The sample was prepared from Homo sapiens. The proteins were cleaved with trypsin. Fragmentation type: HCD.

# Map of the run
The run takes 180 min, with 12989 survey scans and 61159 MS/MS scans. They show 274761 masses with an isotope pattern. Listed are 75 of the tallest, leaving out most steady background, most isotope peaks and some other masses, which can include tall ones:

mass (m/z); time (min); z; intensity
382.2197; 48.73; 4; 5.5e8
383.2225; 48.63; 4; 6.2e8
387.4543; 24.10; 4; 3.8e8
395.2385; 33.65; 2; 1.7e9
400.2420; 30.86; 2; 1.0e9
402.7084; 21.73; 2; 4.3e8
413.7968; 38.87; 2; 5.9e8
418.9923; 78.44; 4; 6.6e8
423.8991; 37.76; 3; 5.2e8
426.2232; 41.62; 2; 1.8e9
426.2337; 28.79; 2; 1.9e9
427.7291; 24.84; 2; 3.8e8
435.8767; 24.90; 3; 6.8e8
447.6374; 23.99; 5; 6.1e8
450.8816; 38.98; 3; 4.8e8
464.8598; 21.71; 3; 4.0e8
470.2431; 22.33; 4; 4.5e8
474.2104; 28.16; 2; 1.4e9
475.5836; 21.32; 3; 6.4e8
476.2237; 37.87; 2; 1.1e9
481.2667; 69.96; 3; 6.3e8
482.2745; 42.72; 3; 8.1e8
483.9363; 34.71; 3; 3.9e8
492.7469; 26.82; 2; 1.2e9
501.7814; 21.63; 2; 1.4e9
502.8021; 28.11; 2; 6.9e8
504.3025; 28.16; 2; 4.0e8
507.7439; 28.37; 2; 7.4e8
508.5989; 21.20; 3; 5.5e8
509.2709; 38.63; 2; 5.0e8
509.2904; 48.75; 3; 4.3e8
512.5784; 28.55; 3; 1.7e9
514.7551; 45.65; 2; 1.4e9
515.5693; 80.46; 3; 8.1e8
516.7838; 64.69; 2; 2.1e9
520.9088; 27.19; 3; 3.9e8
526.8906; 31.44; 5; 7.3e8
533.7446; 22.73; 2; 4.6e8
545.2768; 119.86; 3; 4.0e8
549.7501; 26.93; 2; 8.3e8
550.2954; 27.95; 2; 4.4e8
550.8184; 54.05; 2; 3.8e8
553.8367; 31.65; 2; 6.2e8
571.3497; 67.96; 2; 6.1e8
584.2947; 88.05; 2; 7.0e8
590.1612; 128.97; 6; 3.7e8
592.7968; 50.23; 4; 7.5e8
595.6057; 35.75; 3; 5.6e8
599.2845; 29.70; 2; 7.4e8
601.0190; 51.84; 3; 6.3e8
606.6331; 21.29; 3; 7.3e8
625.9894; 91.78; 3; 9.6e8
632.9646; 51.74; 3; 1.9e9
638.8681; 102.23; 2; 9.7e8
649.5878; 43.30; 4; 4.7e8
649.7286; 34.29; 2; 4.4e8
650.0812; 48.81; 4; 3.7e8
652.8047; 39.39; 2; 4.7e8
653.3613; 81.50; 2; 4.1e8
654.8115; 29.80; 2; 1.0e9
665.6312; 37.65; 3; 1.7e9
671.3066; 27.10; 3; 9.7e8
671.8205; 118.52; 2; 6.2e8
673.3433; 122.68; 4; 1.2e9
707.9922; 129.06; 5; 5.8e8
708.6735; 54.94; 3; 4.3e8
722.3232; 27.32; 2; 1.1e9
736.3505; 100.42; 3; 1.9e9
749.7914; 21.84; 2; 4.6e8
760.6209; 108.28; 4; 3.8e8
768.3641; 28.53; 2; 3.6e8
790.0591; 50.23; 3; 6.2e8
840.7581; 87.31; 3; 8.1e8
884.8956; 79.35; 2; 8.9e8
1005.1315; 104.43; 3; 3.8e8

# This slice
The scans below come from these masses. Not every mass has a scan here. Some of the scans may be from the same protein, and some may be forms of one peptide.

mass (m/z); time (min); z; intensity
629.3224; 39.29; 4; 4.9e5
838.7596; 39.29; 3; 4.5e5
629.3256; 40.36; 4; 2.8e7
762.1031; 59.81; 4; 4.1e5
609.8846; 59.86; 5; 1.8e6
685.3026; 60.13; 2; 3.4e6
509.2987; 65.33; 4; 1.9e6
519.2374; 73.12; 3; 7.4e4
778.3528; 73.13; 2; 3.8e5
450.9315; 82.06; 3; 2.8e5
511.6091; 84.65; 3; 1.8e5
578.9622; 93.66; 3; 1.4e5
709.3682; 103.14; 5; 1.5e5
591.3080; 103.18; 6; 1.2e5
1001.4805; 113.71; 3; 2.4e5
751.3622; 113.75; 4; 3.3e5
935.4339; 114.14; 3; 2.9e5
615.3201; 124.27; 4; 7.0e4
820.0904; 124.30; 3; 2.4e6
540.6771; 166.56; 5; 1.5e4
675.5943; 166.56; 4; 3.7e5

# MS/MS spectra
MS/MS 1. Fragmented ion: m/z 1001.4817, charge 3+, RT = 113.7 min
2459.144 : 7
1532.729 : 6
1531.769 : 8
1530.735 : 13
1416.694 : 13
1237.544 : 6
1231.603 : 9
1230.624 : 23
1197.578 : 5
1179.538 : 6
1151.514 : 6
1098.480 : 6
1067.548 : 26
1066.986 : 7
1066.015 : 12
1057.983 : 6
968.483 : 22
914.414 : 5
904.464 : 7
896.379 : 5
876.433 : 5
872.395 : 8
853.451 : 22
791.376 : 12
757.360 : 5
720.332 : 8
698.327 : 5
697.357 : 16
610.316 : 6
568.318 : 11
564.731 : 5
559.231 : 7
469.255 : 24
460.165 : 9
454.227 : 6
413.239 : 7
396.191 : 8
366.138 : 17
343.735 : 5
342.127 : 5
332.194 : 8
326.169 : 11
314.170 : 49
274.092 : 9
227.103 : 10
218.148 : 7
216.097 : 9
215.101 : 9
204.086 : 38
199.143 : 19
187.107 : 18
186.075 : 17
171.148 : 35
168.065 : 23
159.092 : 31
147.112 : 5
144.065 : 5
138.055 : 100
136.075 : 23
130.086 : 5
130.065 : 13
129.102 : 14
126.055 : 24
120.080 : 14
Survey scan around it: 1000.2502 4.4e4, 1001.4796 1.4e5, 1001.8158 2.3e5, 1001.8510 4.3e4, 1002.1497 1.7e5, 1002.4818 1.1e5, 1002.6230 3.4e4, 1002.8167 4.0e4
Sequences that fit:
* VVDVSQEDPEVQFNWYVDGVEVHNAK: 99%
Peak assignments:
120.080,Imm-F
129.102,y1-H2O
130.086,y1-NH3
136.075,Imm-Y
147.112,y1
159.092,Imm-W
171.148,a2
187.107,int VS
199.143,b2
215.101,int VD
216.097,int SQ
218.148,y2
227.103,int PE
314.170,b3
326.169,int PEV
332.194,y3
342.127,int EDP
413.239,b4
454.227,int PEVQ
460.165,int SQED
469.255,y4
568.318,y5
610.316,b6-H2O
697.357,y6
757.360,b7
853.451,y8
872.395,b8
968.483,y9
1066.015,y18++
1067.548,y10
1098.480,b10
1179.538,b11-H2O
1197.578,b11
1230.624,y11
1416.694,y12
1530.735,y13

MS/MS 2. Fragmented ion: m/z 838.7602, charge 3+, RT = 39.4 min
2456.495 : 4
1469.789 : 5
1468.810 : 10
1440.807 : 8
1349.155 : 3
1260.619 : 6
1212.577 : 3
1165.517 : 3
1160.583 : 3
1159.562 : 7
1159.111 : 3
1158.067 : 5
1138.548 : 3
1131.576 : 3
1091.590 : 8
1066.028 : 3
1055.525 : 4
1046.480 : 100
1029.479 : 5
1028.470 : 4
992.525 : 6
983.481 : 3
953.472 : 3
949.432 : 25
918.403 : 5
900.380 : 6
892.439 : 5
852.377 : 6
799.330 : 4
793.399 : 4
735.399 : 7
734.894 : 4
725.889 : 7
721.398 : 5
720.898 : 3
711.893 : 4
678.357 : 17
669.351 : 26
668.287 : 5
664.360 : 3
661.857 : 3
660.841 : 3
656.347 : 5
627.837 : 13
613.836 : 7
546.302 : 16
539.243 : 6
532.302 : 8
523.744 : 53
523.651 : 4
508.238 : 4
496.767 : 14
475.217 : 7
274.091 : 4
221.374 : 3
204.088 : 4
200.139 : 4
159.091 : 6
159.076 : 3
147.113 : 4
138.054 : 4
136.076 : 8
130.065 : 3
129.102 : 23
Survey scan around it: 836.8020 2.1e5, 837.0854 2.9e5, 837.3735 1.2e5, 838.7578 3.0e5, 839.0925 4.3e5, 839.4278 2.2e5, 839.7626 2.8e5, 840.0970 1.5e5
Sequences that fit:
* AKGQPREPQVYTLPPSQEEMTK: 90%
Peak assignments:
129.102,y1-H2O
136.076,Imm-Y
147.113,y1
200.139,b2
475.217,y8++
496.767,b9++
508.238,y4
523.744,y9++
539.243,int PPSQE
546.302,b10++
627.837,b11++
668.287,int PPSQEE
669.351,b12-H2O++
678.357,b12++
725.889,b13-H2O++
734.894,b13++
852.377,y7
949.432,y8
992.525,b9
1028.470,y9-H2O
1046.480,y9
1091.590,b10
1158.067,y20++
1159.562,y10
1260.619,y11

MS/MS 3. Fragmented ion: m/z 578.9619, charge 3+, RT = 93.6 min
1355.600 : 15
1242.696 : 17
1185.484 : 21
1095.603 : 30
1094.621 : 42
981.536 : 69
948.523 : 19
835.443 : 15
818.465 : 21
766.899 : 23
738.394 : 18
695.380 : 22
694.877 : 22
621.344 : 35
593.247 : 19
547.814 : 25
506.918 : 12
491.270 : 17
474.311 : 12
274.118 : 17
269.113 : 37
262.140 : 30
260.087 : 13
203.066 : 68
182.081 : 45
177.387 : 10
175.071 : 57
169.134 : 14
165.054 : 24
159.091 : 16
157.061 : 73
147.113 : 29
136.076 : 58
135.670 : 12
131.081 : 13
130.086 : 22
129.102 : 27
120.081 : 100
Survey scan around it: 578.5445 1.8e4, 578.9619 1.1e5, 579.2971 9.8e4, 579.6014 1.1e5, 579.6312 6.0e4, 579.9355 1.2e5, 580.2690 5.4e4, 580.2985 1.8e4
Sequences that fit:
* SDGSFFLYSRLTVDK: 99%
Peak assignments:
120.081,Imm-F
129.102,y1-H2O
130.086,y1-NH3
136.076,Imm-Y
147.113,y1
175.071,a2
203.066,b2
260.087,b3
262.140,y2
491.270,y8++
547.814,y9++
621.344,y10++
694.877,y11++
695.380,y11++ iso1
738.394,y12++
766.899,y13++
818.465,y7
981.536,y8
1094.621,y9

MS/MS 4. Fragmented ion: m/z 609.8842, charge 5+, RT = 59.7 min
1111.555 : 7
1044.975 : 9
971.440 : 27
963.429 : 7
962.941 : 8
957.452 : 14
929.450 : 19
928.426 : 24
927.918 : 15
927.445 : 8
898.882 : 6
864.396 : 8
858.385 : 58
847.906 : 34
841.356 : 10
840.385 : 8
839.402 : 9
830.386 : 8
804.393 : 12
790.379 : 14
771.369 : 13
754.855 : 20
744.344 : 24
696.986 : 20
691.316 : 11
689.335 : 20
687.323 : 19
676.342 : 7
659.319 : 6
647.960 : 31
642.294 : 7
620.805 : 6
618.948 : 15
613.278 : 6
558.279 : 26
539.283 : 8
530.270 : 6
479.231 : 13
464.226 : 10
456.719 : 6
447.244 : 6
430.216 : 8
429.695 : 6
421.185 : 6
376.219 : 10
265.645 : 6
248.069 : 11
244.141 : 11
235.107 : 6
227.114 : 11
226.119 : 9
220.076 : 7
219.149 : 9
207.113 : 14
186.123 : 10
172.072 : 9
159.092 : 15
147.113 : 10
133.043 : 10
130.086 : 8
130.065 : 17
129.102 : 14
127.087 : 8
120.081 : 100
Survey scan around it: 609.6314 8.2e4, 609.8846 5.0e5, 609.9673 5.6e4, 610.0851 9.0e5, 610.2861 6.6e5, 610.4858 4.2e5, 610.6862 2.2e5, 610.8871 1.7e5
Sequences that fit:
* SRWQEGNVFSC[Carbamidomethyl]SVMHEALHNHYTQK: 99%
Peak assignments:
120.081,Imm-F
129.102,y1-H2O
130.086,y1-NH3
133.043,Imm-C(cam)
147.113,y1
159.092,Imm-W
172.072,int GN
207.113,int FS-CO
220.076,int SC[Carbamidomethyl]-CO
226.119,y5+++
227.114,b2-NH3
235.107,int FS
244.141,b2
248.069,int SC[Carbamidomethyl]
376.219,y3
421.185,b7-NH3++
429.695,b7++
430.216,b3
464.226,y7++
479.231,b8++
539.283,y4
558.279,b4
618.948,y15+++
620.805,y10++
647.960,y16+++
659.319,y5-NH3
676.342,y5
687.323,b5
689.335,y11++
696.986,y17+++
744.344,b6
754.855,y12++
790.379,y6
804.393,y13++
830.386,a7
839.402,y14-NH3++
840.385,b7-H2O
841.356,b7-NH3
847.906,y14++
858.385,b7
927.445,y7
927.918,y15++
928.426,y15++ iso1
957.452,b8
971.440,y16++
1044.975,y17++
1111.555,y9

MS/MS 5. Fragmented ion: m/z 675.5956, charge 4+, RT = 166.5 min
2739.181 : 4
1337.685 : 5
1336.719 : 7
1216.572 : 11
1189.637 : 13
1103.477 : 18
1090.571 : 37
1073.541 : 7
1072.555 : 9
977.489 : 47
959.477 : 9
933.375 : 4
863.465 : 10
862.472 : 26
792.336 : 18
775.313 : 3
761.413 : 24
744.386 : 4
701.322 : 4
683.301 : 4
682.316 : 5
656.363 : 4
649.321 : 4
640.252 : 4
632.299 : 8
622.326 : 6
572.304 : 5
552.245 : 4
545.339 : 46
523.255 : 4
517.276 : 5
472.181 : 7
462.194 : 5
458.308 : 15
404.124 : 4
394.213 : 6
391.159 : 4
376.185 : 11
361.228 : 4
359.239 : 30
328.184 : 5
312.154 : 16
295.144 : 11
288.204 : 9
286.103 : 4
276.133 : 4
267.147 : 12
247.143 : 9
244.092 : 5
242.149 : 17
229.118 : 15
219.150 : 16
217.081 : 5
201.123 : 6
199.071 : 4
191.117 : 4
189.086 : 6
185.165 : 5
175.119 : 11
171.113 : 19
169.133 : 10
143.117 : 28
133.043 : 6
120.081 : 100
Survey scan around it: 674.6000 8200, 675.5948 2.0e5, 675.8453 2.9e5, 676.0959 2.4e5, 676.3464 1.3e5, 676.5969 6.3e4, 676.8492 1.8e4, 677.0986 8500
Sequences that fit:
* AVAFQDC[Carbamidomethyl]PVDLFFVLDTSESVALR: 90%
Peak assignments:
120.081,Imm-F
133.043,Imm-C(cam)
143.117,a2
171.113,b2
175.119,y1
189.086,int TS
199.071,int DT-H2O
201.123,int DL-CO
217.081,int DT
219.150,int FV-CO
229.118,int DL
242.149,b3
244.092,int QD
247.143,int FV
267.147,int FF-CO
276.133,int FQ
288.204,y2
295.144,int FF
312.154,int PVD
328.184,int VDL
359.239,y3
376.185,int DLF
391.159,int FQD
394.213,int FFV
404.124,int QDC[Carbamidomethyl]
458.308,y4
462.194,int AFQD
517.276,b5
523.255,int DLFF
545.339,y5
572.304,int PVDLF
632.299,b6
656.363,y6-H2O
744.386,y7-NH3
761.413,y7
775.313,b7-NH3
792.336,b7
959.477,y9-H2O
977.489,y9
1072.555,y10-H2O
1073.541,y10-NH3
1090.571,y10
1103.477,b10
1189.637,y11
1216.572,b11
1336.719,y12

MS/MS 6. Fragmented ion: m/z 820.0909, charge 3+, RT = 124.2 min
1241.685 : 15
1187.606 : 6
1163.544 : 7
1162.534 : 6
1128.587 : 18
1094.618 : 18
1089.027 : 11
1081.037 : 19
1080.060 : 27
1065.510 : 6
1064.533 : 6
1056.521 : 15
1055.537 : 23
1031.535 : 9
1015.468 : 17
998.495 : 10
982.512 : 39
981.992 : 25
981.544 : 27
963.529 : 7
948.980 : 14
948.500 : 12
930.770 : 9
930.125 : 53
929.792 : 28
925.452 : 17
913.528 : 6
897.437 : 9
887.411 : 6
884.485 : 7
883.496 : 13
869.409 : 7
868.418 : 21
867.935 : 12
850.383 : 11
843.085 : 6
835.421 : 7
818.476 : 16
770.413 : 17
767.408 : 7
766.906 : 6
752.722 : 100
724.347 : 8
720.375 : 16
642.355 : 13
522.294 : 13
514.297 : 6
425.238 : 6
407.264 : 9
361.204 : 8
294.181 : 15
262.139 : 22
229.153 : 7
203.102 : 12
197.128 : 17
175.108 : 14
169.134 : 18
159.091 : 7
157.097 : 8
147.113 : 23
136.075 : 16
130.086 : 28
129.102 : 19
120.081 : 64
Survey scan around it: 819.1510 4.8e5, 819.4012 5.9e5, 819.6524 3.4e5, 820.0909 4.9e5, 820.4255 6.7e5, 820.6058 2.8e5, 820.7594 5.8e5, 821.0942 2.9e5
Compared with scan 3, this peptide measures about 723.39 Da heavier. Recurring here: scan 3's y1, y2, y7, y8, y9 and y13++.
Sequences that fit:
* TTPPVLDSDGSFFLYSRLTVDK: 99%
Peak assignments:
120.081,Imm-F
129.102,y1-H2O
130.086,y1-NH3
136.075,Imm-Y
147.113,y1
175.108,a2
203.102,b2
262.139,y2
294.181,int PPV
361.204,y3
407.264,int PPVL
425.238,int PVLD
522.294,int PPVLD
720.375,y19+++
752.722,y20+++
766.906,y13++
767.408,y13++ iso1
818.476,y7
867.935,y15++
925.452,y16++
963.529,y8-H2O
981.544,y8
981.992,y17++
1031.535,y18++
1080.060,y19++
1094.618,y9
1128.587,y20++
1241.685,y10

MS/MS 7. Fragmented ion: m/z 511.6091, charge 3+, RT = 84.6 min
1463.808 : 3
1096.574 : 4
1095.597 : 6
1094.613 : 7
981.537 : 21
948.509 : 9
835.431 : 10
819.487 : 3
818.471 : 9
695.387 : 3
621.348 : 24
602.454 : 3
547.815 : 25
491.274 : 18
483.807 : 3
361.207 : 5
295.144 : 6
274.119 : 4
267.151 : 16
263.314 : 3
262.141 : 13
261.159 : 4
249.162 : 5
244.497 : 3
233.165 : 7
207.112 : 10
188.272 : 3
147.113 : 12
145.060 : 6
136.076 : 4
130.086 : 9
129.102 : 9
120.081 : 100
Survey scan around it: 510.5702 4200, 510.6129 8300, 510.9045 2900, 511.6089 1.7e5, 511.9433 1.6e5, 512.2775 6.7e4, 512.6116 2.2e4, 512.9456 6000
Relative to scan 3, the neutral mass is about 202.06 Da lighter. Recurring here: scan 3's y1, y2, y7, y8, y8++, y9, y9++ and y10++.
Sequences that fit:
* GSFFLYSRLTVDK: 99%
Peak assignments:
120.081,Imm-F
129.102,y1-H2O
130.086,y1-NH3
136.076,Imm-Y
145.060,b2
147.113,y1
233.165,int FL-CO
261.159,int FL
262.141,y2
267.151,int FF-CO
274.119,b3-H2O
295.144,int FF
361.207,y3
491.274,y8++
547.815,y9++
621.348,y10++
818.471,y7
981.537,y8
1094.613,y9

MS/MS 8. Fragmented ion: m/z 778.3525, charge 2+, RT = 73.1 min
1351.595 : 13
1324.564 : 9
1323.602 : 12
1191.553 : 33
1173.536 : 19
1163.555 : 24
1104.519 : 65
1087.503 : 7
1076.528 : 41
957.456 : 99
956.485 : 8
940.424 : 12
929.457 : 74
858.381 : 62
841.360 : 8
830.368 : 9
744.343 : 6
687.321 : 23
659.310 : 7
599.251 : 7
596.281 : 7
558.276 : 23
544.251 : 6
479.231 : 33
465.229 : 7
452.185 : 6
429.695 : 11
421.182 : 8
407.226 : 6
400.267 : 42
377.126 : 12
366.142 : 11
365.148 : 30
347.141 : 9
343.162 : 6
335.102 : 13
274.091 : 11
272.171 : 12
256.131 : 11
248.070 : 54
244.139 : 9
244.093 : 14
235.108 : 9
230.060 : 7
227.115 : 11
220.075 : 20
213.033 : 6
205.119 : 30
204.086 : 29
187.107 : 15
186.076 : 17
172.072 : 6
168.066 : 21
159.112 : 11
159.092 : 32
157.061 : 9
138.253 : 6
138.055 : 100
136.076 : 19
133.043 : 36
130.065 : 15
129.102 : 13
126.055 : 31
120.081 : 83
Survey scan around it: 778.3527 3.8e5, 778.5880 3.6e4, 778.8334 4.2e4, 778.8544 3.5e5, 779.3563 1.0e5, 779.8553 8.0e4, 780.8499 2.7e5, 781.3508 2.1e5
Compared with scan 4, this peptide measures about 1489.69 Da lighter. Shared peaks include that scan's b2, b4, b5, b6, b7, b7++, b8 and b8++.
Sequences that fit:
* SRWQEGNVFSC[Carbamidomethyl]SV: 99%
Peak assignments:
120.081,Imm-F
133.043,Imm-C(cam)
159.092,Imm-W
172.072,int GN
187.107,y2-H2O
205.119,y2
220.075,int SC[Carbamidomethyl]-CO
227.115,b2-NH3
230.060,int SC[Carbamidomethyl]-H2O
235.108,int FS
244.139,b2
248.070,int SC[Carbamidomethyl]
335.102,int SC[Carbamidomethyl]S
347.141,y3-H2O
365.148,y3
421.182,b7-NH3++
429.695,b7++
452.185,y4
479.231,b8++
544.251,b9-NH3++
558.276,b4
596.281,b10++
599.251,y5
687.321,b5
744.343,b6
841.360,b7-NH3
858.381,b7
929.457,a8
940.424,b8-NH3
957.456,b8
1076.528,a9
1087.503,b9-NH3
1104.519,b9
1163.555,a10
1173.536,b10-H2O
1191.553,b10
1351.595,b11

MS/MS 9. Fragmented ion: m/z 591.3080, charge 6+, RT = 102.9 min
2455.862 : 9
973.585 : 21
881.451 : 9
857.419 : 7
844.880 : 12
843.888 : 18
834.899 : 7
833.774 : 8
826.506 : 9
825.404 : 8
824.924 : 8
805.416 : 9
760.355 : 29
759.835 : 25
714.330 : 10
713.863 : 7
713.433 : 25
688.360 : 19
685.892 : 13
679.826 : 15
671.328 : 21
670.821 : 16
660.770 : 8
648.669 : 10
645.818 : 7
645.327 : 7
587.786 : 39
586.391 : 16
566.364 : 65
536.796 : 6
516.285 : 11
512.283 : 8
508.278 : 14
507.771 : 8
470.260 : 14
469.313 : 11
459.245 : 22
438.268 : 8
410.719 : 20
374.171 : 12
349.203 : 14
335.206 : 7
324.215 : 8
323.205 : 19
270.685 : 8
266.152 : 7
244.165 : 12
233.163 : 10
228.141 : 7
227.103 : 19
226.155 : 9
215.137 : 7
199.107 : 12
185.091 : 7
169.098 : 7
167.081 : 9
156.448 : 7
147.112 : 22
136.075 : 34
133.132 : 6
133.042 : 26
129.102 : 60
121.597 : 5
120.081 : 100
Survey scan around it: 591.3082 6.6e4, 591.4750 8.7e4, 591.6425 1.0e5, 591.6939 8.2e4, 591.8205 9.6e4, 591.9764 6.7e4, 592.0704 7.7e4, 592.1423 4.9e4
Sequences that fit:
* RVESKYGPPC[Carbamidomethyl]PSC[Carbamidomethyl]PAPEFLGGPSVFLFPPKPK: 90%
Peak assignments:
120.081,b2-NH3++
129.102,y1-H2O
133.042,Imm-C(cam)
136.075,Imm-Y
147.112,y1
167.081,int PS-H2O
169.098,int PA
185.091,int PS
199.107,int PE-CO
226.155,y2-H2O
227.103,int PE
244.165,y2
266.152,int PAP
323.205,int PPK
374.171,int PEF
410.719,b7++
459.245,b8++
469.313,y4
507.771,b9++
566.364,y5
587.786,b10++
670.821,b12-H2O++
671.328,b12-H2O++ iso1
679.826,b12++
685.892,y13++
713.433,y6
843.888,b15++
973.585,y8

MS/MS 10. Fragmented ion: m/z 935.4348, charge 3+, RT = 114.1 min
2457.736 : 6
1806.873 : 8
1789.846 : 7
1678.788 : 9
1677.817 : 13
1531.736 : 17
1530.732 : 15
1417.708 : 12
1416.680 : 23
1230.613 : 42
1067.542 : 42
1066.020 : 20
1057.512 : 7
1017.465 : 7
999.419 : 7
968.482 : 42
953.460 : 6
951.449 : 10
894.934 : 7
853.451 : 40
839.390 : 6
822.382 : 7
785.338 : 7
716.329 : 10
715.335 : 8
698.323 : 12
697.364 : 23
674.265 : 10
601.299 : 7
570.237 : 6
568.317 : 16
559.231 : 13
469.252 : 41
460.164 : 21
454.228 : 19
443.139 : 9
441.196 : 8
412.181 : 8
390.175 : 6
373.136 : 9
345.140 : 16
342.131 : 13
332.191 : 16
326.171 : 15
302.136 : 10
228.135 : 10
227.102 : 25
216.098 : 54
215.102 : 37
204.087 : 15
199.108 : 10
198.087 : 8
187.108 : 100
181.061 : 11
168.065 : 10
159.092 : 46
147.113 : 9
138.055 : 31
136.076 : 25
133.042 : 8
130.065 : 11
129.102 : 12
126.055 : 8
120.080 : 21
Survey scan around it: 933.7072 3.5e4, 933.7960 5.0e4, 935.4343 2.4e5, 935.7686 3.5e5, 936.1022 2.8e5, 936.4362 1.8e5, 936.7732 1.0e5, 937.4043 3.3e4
Compared with scan 1, this peptide measures about 198.14 Da lighter. The peaks in common include scan 1's y6, y8, y9, y10, y11, y12, y13 and y18++. Shifted by that mass: scan 1's b4 to 215.102 (b2 here), b7 to 559.231 (b5 here), b8 to 674.265 (b6 here), b11 to 999.419 (b9 here).
Sequences that fit:
* DVSQEDPEVQFNWYVDGVEVHNAK: 99%
Peak assignments:
120.080,Imm-F
129.102,y1-H2O
136.076,Imm-Y
147.113,y1
159.092,Imm-W
187.108,a2
198.087,int SQ-H2O
199.108,int PE-CO
215.102,b2
216.098,int SQ
227.102,int PE
228.135,int VQ
302.136,b3
326.171,int PEV
332.191,y3
342.131,int EDP
345.140,int SQE
373.136,int QED
390.175,int QFN
412.181,b4-H2O
441.196,int DPEV
454.228,int PEVQ
460.164,int SQED
469.252,y4
559.231,b5
568.317,y5
601.299,int PEVQF
674.265,b6
697.364,y6
839.390,y14++
853.451,y8
894.934,y15-NH3++
951.449,y9-NH3
968.482,y9
999.419,b9
1057.512,y18-NH3++
1066.020,y18++
1067.542,y10
1230.613,y11
1416.680,y12
1530.732,y13
1531.736,y13 iso1
1677.817,y14

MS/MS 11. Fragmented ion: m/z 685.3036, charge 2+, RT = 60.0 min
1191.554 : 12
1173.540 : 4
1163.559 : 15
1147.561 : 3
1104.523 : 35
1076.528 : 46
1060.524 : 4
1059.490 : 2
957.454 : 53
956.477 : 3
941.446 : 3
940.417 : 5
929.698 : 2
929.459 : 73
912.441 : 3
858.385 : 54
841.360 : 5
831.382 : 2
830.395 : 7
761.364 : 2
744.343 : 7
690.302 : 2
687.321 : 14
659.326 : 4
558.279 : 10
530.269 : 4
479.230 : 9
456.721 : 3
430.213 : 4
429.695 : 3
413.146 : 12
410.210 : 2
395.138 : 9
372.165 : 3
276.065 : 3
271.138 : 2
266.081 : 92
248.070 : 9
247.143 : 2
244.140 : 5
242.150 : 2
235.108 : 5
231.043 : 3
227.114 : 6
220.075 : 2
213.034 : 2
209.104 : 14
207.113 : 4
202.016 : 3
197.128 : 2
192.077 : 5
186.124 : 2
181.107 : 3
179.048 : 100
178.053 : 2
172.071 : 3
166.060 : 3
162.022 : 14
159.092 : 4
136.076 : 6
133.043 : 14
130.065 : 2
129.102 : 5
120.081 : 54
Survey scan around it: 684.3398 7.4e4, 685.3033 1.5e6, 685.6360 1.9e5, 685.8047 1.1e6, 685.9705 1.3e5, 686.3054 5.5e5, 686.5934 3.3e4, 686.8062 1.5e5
Relative to scan 8, this peptide measures about 186.10 Da lighter. Shared peaks include that scan's b5, b6, b7, b7++, b8, b8++, b9 and b10. Shifted by that mass: scan 8's y3 to 179.048 (y1 here), y4 to 266.081 (y2 here), y5 to 413.146 (y3 here).
Sequences that fit:
* SRWQEGNVFSC[Carbamidomethyl]: 99%
Peak assignments:
120.081,Imm-F
133.043,Imm-C(cam)
159.092,Imm-W
172.071,int GN
179.048,y1
207.113,int FS-CO
227.114,b2-NH3
235.108,int FS
244.140,b2
247.143,int VF
248.070,y2-H2O
266.081,y2
271.138,int GNV
395.138,y3-H2O
413.146,y3
429.695,b7++
479.230,b8++
558.279,b4
659.326,a5
687.321,b5
744.343,b6
830.395,a7
841.360,b7-NH3
858.385,b7
929.459,a8
957.454,b8
1076.528,a9
1104.523,b9
1163.559,a10
1173.540,b10-H2O
1191.554,b10

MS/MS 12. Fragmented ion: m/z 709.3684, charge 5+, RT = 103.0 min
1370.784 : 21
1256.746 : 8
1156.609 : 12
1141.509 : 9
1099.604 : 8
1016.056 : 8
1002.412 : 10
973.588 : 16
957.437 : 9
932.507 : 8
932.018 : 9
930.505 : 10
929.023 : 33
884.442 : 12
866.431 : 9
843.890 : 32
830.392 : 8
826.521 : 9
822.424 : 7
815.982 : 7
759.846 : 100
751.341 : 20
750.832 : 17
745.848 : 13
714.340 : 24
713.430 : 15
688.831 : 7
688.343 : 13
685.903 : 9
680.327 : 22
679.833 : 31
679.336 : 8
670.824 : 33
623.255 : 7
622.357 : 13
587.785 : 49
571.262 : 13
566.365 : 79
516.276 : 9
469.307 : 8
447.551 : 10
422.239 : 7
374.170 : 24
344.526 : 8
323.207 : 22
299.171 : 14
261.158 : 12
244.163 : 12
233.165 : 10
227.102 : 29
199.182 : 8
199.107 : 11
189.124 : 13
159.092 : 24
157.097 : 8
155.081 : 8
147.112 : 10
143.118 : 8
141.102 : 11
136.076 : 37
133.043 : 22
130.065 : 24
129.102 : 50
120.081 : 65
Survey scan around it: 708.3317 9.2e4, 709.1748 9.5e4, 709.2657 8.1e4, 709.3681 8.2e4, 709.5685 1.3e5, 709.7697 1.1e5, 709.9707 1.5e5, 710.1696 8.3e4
Same neutral mass as scan 9, in a different charge state and at about the same time. The peaks in common include that scan's b15++, y1, y2, y4, y5, y6, y8 and y13++.
Sequences that fit:
* RVESKYGPPC[Carbamidomethyl]PSC[Carbamidomethyl]PAPEFLGGPSVFLFPPKPK: 90%
Peak assignments:
120.081,b2-NH3++
129.102,y1-H2O
133.043,Imm-C(cam)
136.076,Imm-Y
147.112,y1
155.081,int GP
199.107,int PE-CO
227.102,int PE
233.165,int FL-CO
244.163,y2
261.158,int FL
323.207,int PPK
374.170,int PEF
469.307,y4
566.365,y5
587.785,b10++
670.824,b12-H2O++
679.833,b12++
685.903,y13++
713.430,y6
750.832,b13-H2O++
751.341,b13-NH3++
759.846,b13++
815.982,y15++
826.521,y7
843.890,b15++
929.023,y17++
973.588,y8
1256.746,y11
1370.784,y13

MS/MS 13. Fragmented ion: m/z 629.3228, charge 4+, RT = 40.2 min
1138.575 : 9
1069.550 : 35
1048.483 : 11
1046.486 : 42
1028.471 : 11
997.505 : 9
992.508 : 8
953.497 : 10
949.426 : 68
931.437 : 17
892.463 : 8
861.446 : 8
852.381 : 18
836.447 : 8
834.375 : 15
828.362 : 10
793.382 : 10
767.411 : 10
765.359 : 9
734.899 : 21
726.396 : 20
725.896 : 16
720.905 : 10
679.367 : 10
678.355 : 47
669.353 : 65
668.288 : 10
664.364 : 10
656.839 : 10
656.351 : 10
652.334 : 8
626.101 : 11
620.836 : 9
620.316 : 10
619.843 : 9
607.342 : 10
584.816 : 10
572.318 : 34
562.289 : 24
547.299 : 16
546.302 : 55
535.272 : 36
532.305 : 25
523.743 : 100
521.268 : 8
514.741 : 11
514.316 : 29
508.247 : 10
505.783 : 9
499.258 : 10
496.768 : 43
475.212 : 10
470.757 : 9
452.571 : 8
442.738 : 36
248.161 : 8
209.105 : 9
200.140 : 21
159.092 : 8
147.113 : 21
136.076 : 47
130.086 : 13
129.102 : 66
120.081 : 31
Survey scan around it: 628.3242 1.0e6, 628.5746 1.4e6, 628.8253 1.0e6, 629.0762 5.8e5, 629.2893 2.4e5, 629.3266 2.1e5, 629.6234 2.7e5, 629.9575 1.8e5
The same neutral mass as scan 2, at another charge. Shared peaks include scan 2's b13++, y1, y4, y7, y8, y8++, y9 and y9++.
Sequences that fit:
* AKGQPREPQVYTLPPSQEEMTK: 99%
Peak assignments:
120.081,b3-H2O++
129.102,y1-H2O
130.086,y1-NH3
136.076,Imm-Y
147.113,y1
200.140,b2
248.161,y2
452.571,b12+++
475.212,y8++
496.768,b9++
508.247,y4
514.741,y9-H2O++
523.743,y9++
546.302,b10++
668.288,int PPSQEE
669.353,b12-H2O++
678.355,b12++
725.896,b13-H2O++
726.396,b13-NH3++
734.899,b13++
765.359,y6
767.411,b7
834.375,y7-H2O
852.381,y7
931.437,y8-H2O
949.426,y8
992.508,b9
1028.471,y9-H2O
1046.486,y9

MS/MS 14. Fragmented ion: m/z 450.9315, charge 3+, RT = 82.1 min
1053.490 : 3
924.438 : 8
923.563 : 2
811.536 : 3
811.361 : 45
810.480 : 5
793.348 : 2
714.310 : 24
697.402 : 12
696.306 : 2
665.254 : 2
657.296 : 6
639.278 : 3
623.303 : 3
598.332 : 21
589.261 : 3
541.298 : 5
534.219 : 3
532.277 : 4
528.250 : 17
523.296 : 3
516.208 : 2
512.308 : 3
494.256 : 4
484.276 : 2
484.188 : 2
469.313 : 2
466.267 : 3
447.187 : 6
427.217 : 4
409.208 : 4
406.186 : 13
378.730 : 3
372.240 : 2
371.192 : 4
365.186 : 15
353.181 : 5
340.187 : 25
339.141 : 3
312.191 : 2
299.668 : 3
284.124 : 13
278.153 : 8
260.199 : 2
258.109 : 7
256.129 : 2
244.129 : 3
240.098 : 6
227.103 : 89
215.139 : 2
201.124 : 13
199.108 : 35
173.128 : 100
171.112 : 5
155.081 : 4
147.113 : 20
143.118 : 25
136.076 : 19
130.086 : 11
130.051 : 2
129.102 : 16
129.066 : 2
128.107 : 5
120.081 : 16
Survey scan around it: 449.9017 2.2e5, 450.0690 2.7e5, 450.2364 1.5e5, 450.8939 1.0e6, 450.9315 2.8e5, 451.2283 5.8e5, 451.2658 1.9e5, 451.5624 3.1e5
Sequences that fit:
* GLEQLLVGGSHLK: 95%
Peak assignments:
129.102,y1-H2O
130.086,y1-NH3
143.118,a2
147.113,y1
171.112,b2
260.199,y2
299.668,y6++
523.296,b5-H2O
541.298,b5
598.332,y6
697.402,y7
810.480,b8
923.563,y9

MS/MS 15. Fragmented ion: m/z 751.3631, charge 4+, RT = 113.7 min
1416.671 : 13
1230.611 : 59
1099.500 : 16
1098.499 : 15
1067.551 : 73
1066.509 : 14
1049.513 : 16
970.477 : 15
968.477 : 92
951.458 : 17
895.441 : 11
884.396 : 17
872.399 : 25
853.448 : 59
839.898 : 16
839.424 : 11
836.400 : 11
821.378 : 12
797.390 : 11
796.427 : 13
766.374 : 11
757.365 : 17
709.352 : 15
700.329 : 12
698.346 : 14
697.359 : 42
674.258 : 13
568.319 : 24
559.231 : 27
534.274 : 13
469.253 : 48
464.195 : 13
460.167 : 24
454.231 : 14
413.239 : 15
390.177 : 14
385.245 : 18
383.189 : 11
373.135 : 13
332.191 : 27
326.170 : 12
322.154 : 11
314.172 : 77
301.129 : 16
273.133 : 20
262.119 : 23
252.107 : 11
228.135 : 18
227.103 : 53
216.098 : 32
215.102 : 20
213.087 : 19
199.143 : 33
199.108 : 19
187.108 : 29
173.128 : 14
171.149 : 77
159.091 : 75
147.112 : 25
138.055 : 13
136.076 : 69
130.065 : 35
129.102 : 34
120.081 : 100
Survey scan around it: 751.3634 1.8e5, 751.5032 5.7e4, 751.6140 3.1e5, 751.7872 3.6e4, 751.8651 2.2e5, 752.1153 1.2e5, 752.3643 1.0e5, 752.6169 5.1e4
Same neutral mass as scan 1, in a different charge state and at about the same time. Recurring here: that scan's y4, y5, y6, y8, y9, y10, y11 and y12.
Sequences that fit:
* VVDVSQEDPEVQFNWYVDGVEVHNAK: 99%
Peak assignments:
120.081,Imm-F
129.102,y1-H2O
136.076,Imm-Y
147.112,y1
159.091,Imm-W
171.149,a2
187.108,int VS
199.108,int PE-CO
199.143,b2
213.087,int DP
215.102,int VD
216.098,int SQ
227.103,int PE
228.135,int VQ
252.107,int HN
262.119,int FN
273.133,int NW-CO
301.129,int NW
314.172,b3
326.170,int PEV
332.191,y3
373.135,int QED
385.245,a4
390.177,int QFN
413.239,b4
454.231,int PEVQ
460.167,int SQED
464.195,int NWY
469.253,y4
534.274,y10++
568.319,y5
697.359,y6
700.329,y12-NH3++
757.365,b7
796.427,y7
853.448,y8
872.399,b8
951.458,b9-H2O
968.477,y9
1067.551,y10
1098.499,b10
1099.500,b10 iso1
1230.611,y11
1416.671,y12

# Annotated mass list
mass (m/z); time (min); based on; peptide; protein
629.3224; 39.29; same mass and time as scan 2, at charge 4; AKGQPREPQVYTLPPSQEEMTK; IGHG4
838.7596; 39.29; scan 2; AKGQPREPQVYTLPPSQEEMTK; IGHG4
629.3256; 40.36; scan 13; AKGQPREPQVYTLPPSQEEMTK; IGHG4
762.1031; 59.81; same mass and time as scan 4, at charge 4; SRWQEGNVFSC[Carbamidomethyl]SVMHEALHNHYTQK; IGHG4
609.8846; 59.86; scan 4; SRWQEGNVFSC[Carbamidomethyl]SVMHEALHNHYTQK; IGHG4
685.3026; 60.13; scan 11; SRWQEGNVFSC[Carbamidomethyl]; IGHG4
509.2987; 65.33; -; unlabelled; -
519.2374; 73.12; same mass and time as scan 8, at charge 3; SRWQEGNVFSC[Carbamidomethyl]SV; IGHG4
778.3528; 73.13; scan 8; SRWQEGNVFSC[Carbamidomethyl]SV; IGHG4
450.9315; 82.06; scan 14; GLEQLLVGGSHLK; COL6A1
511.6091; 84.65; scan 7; GSFFLYSRLTVDK; IGHG4
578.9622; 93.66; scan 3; SDGSFFLYSRLTVDK; IGHG4
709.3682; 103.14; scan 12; RVESKYGPPC[Carbamidomethyl]PSC[Carbamidomethyl]PAPEFLGGPSVFLFPPKPK; IGHG4
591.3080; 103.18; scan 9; RVESKYGPPC[Carbamidomethyl]PSC[Carbamidomethyl]PAPEFLGGPSVFLFPPKPK; IGHG4
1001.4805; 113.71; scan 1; VVDVSQEDPEVQFNWYVDGVEVHNAK; IGHG4
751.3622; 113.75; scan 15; VVDVSQEDPEVQFNWYVDGVEVHNAK; IGHG4
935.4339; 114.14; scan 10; DVSQEDPEVQFNWYVDGVEVHNAK; IGHG4
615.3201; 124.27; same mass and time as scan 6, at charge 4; TTPPVLDSDGSFFLYSRLTVDK; IGHG4
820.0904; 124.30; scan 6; TTPPVLDSDGSFFLYSRLTVDK; IGHG4
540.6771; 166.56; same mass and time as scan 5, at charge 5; AVAFQDC[Carbamidomethyl]PVDLFFVLDTSESVALR; COL6A1
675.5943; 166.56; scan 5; AVAFQDC[Carbamidomethyl]PVDLFFVLDTSESVALR; COL6A1

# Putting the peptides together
- Scans 1, 2, 3, 4, 6, 7, 8, 9, 10, 11, 12, 13 and 15: 10 peptides of Immunoglobulin heavy constant gamma 4 (IGHG4, P01861). These scans cover residues 97-128, 143-168, 219-240 and 273-319 of its 396 residues.
- Scans 5 and 14: 2 peptides of Collagen alpha-1(VI) chain (COL6A1, P12109). These scans cover residues 28-51 and 136-148 of its 1028 residues.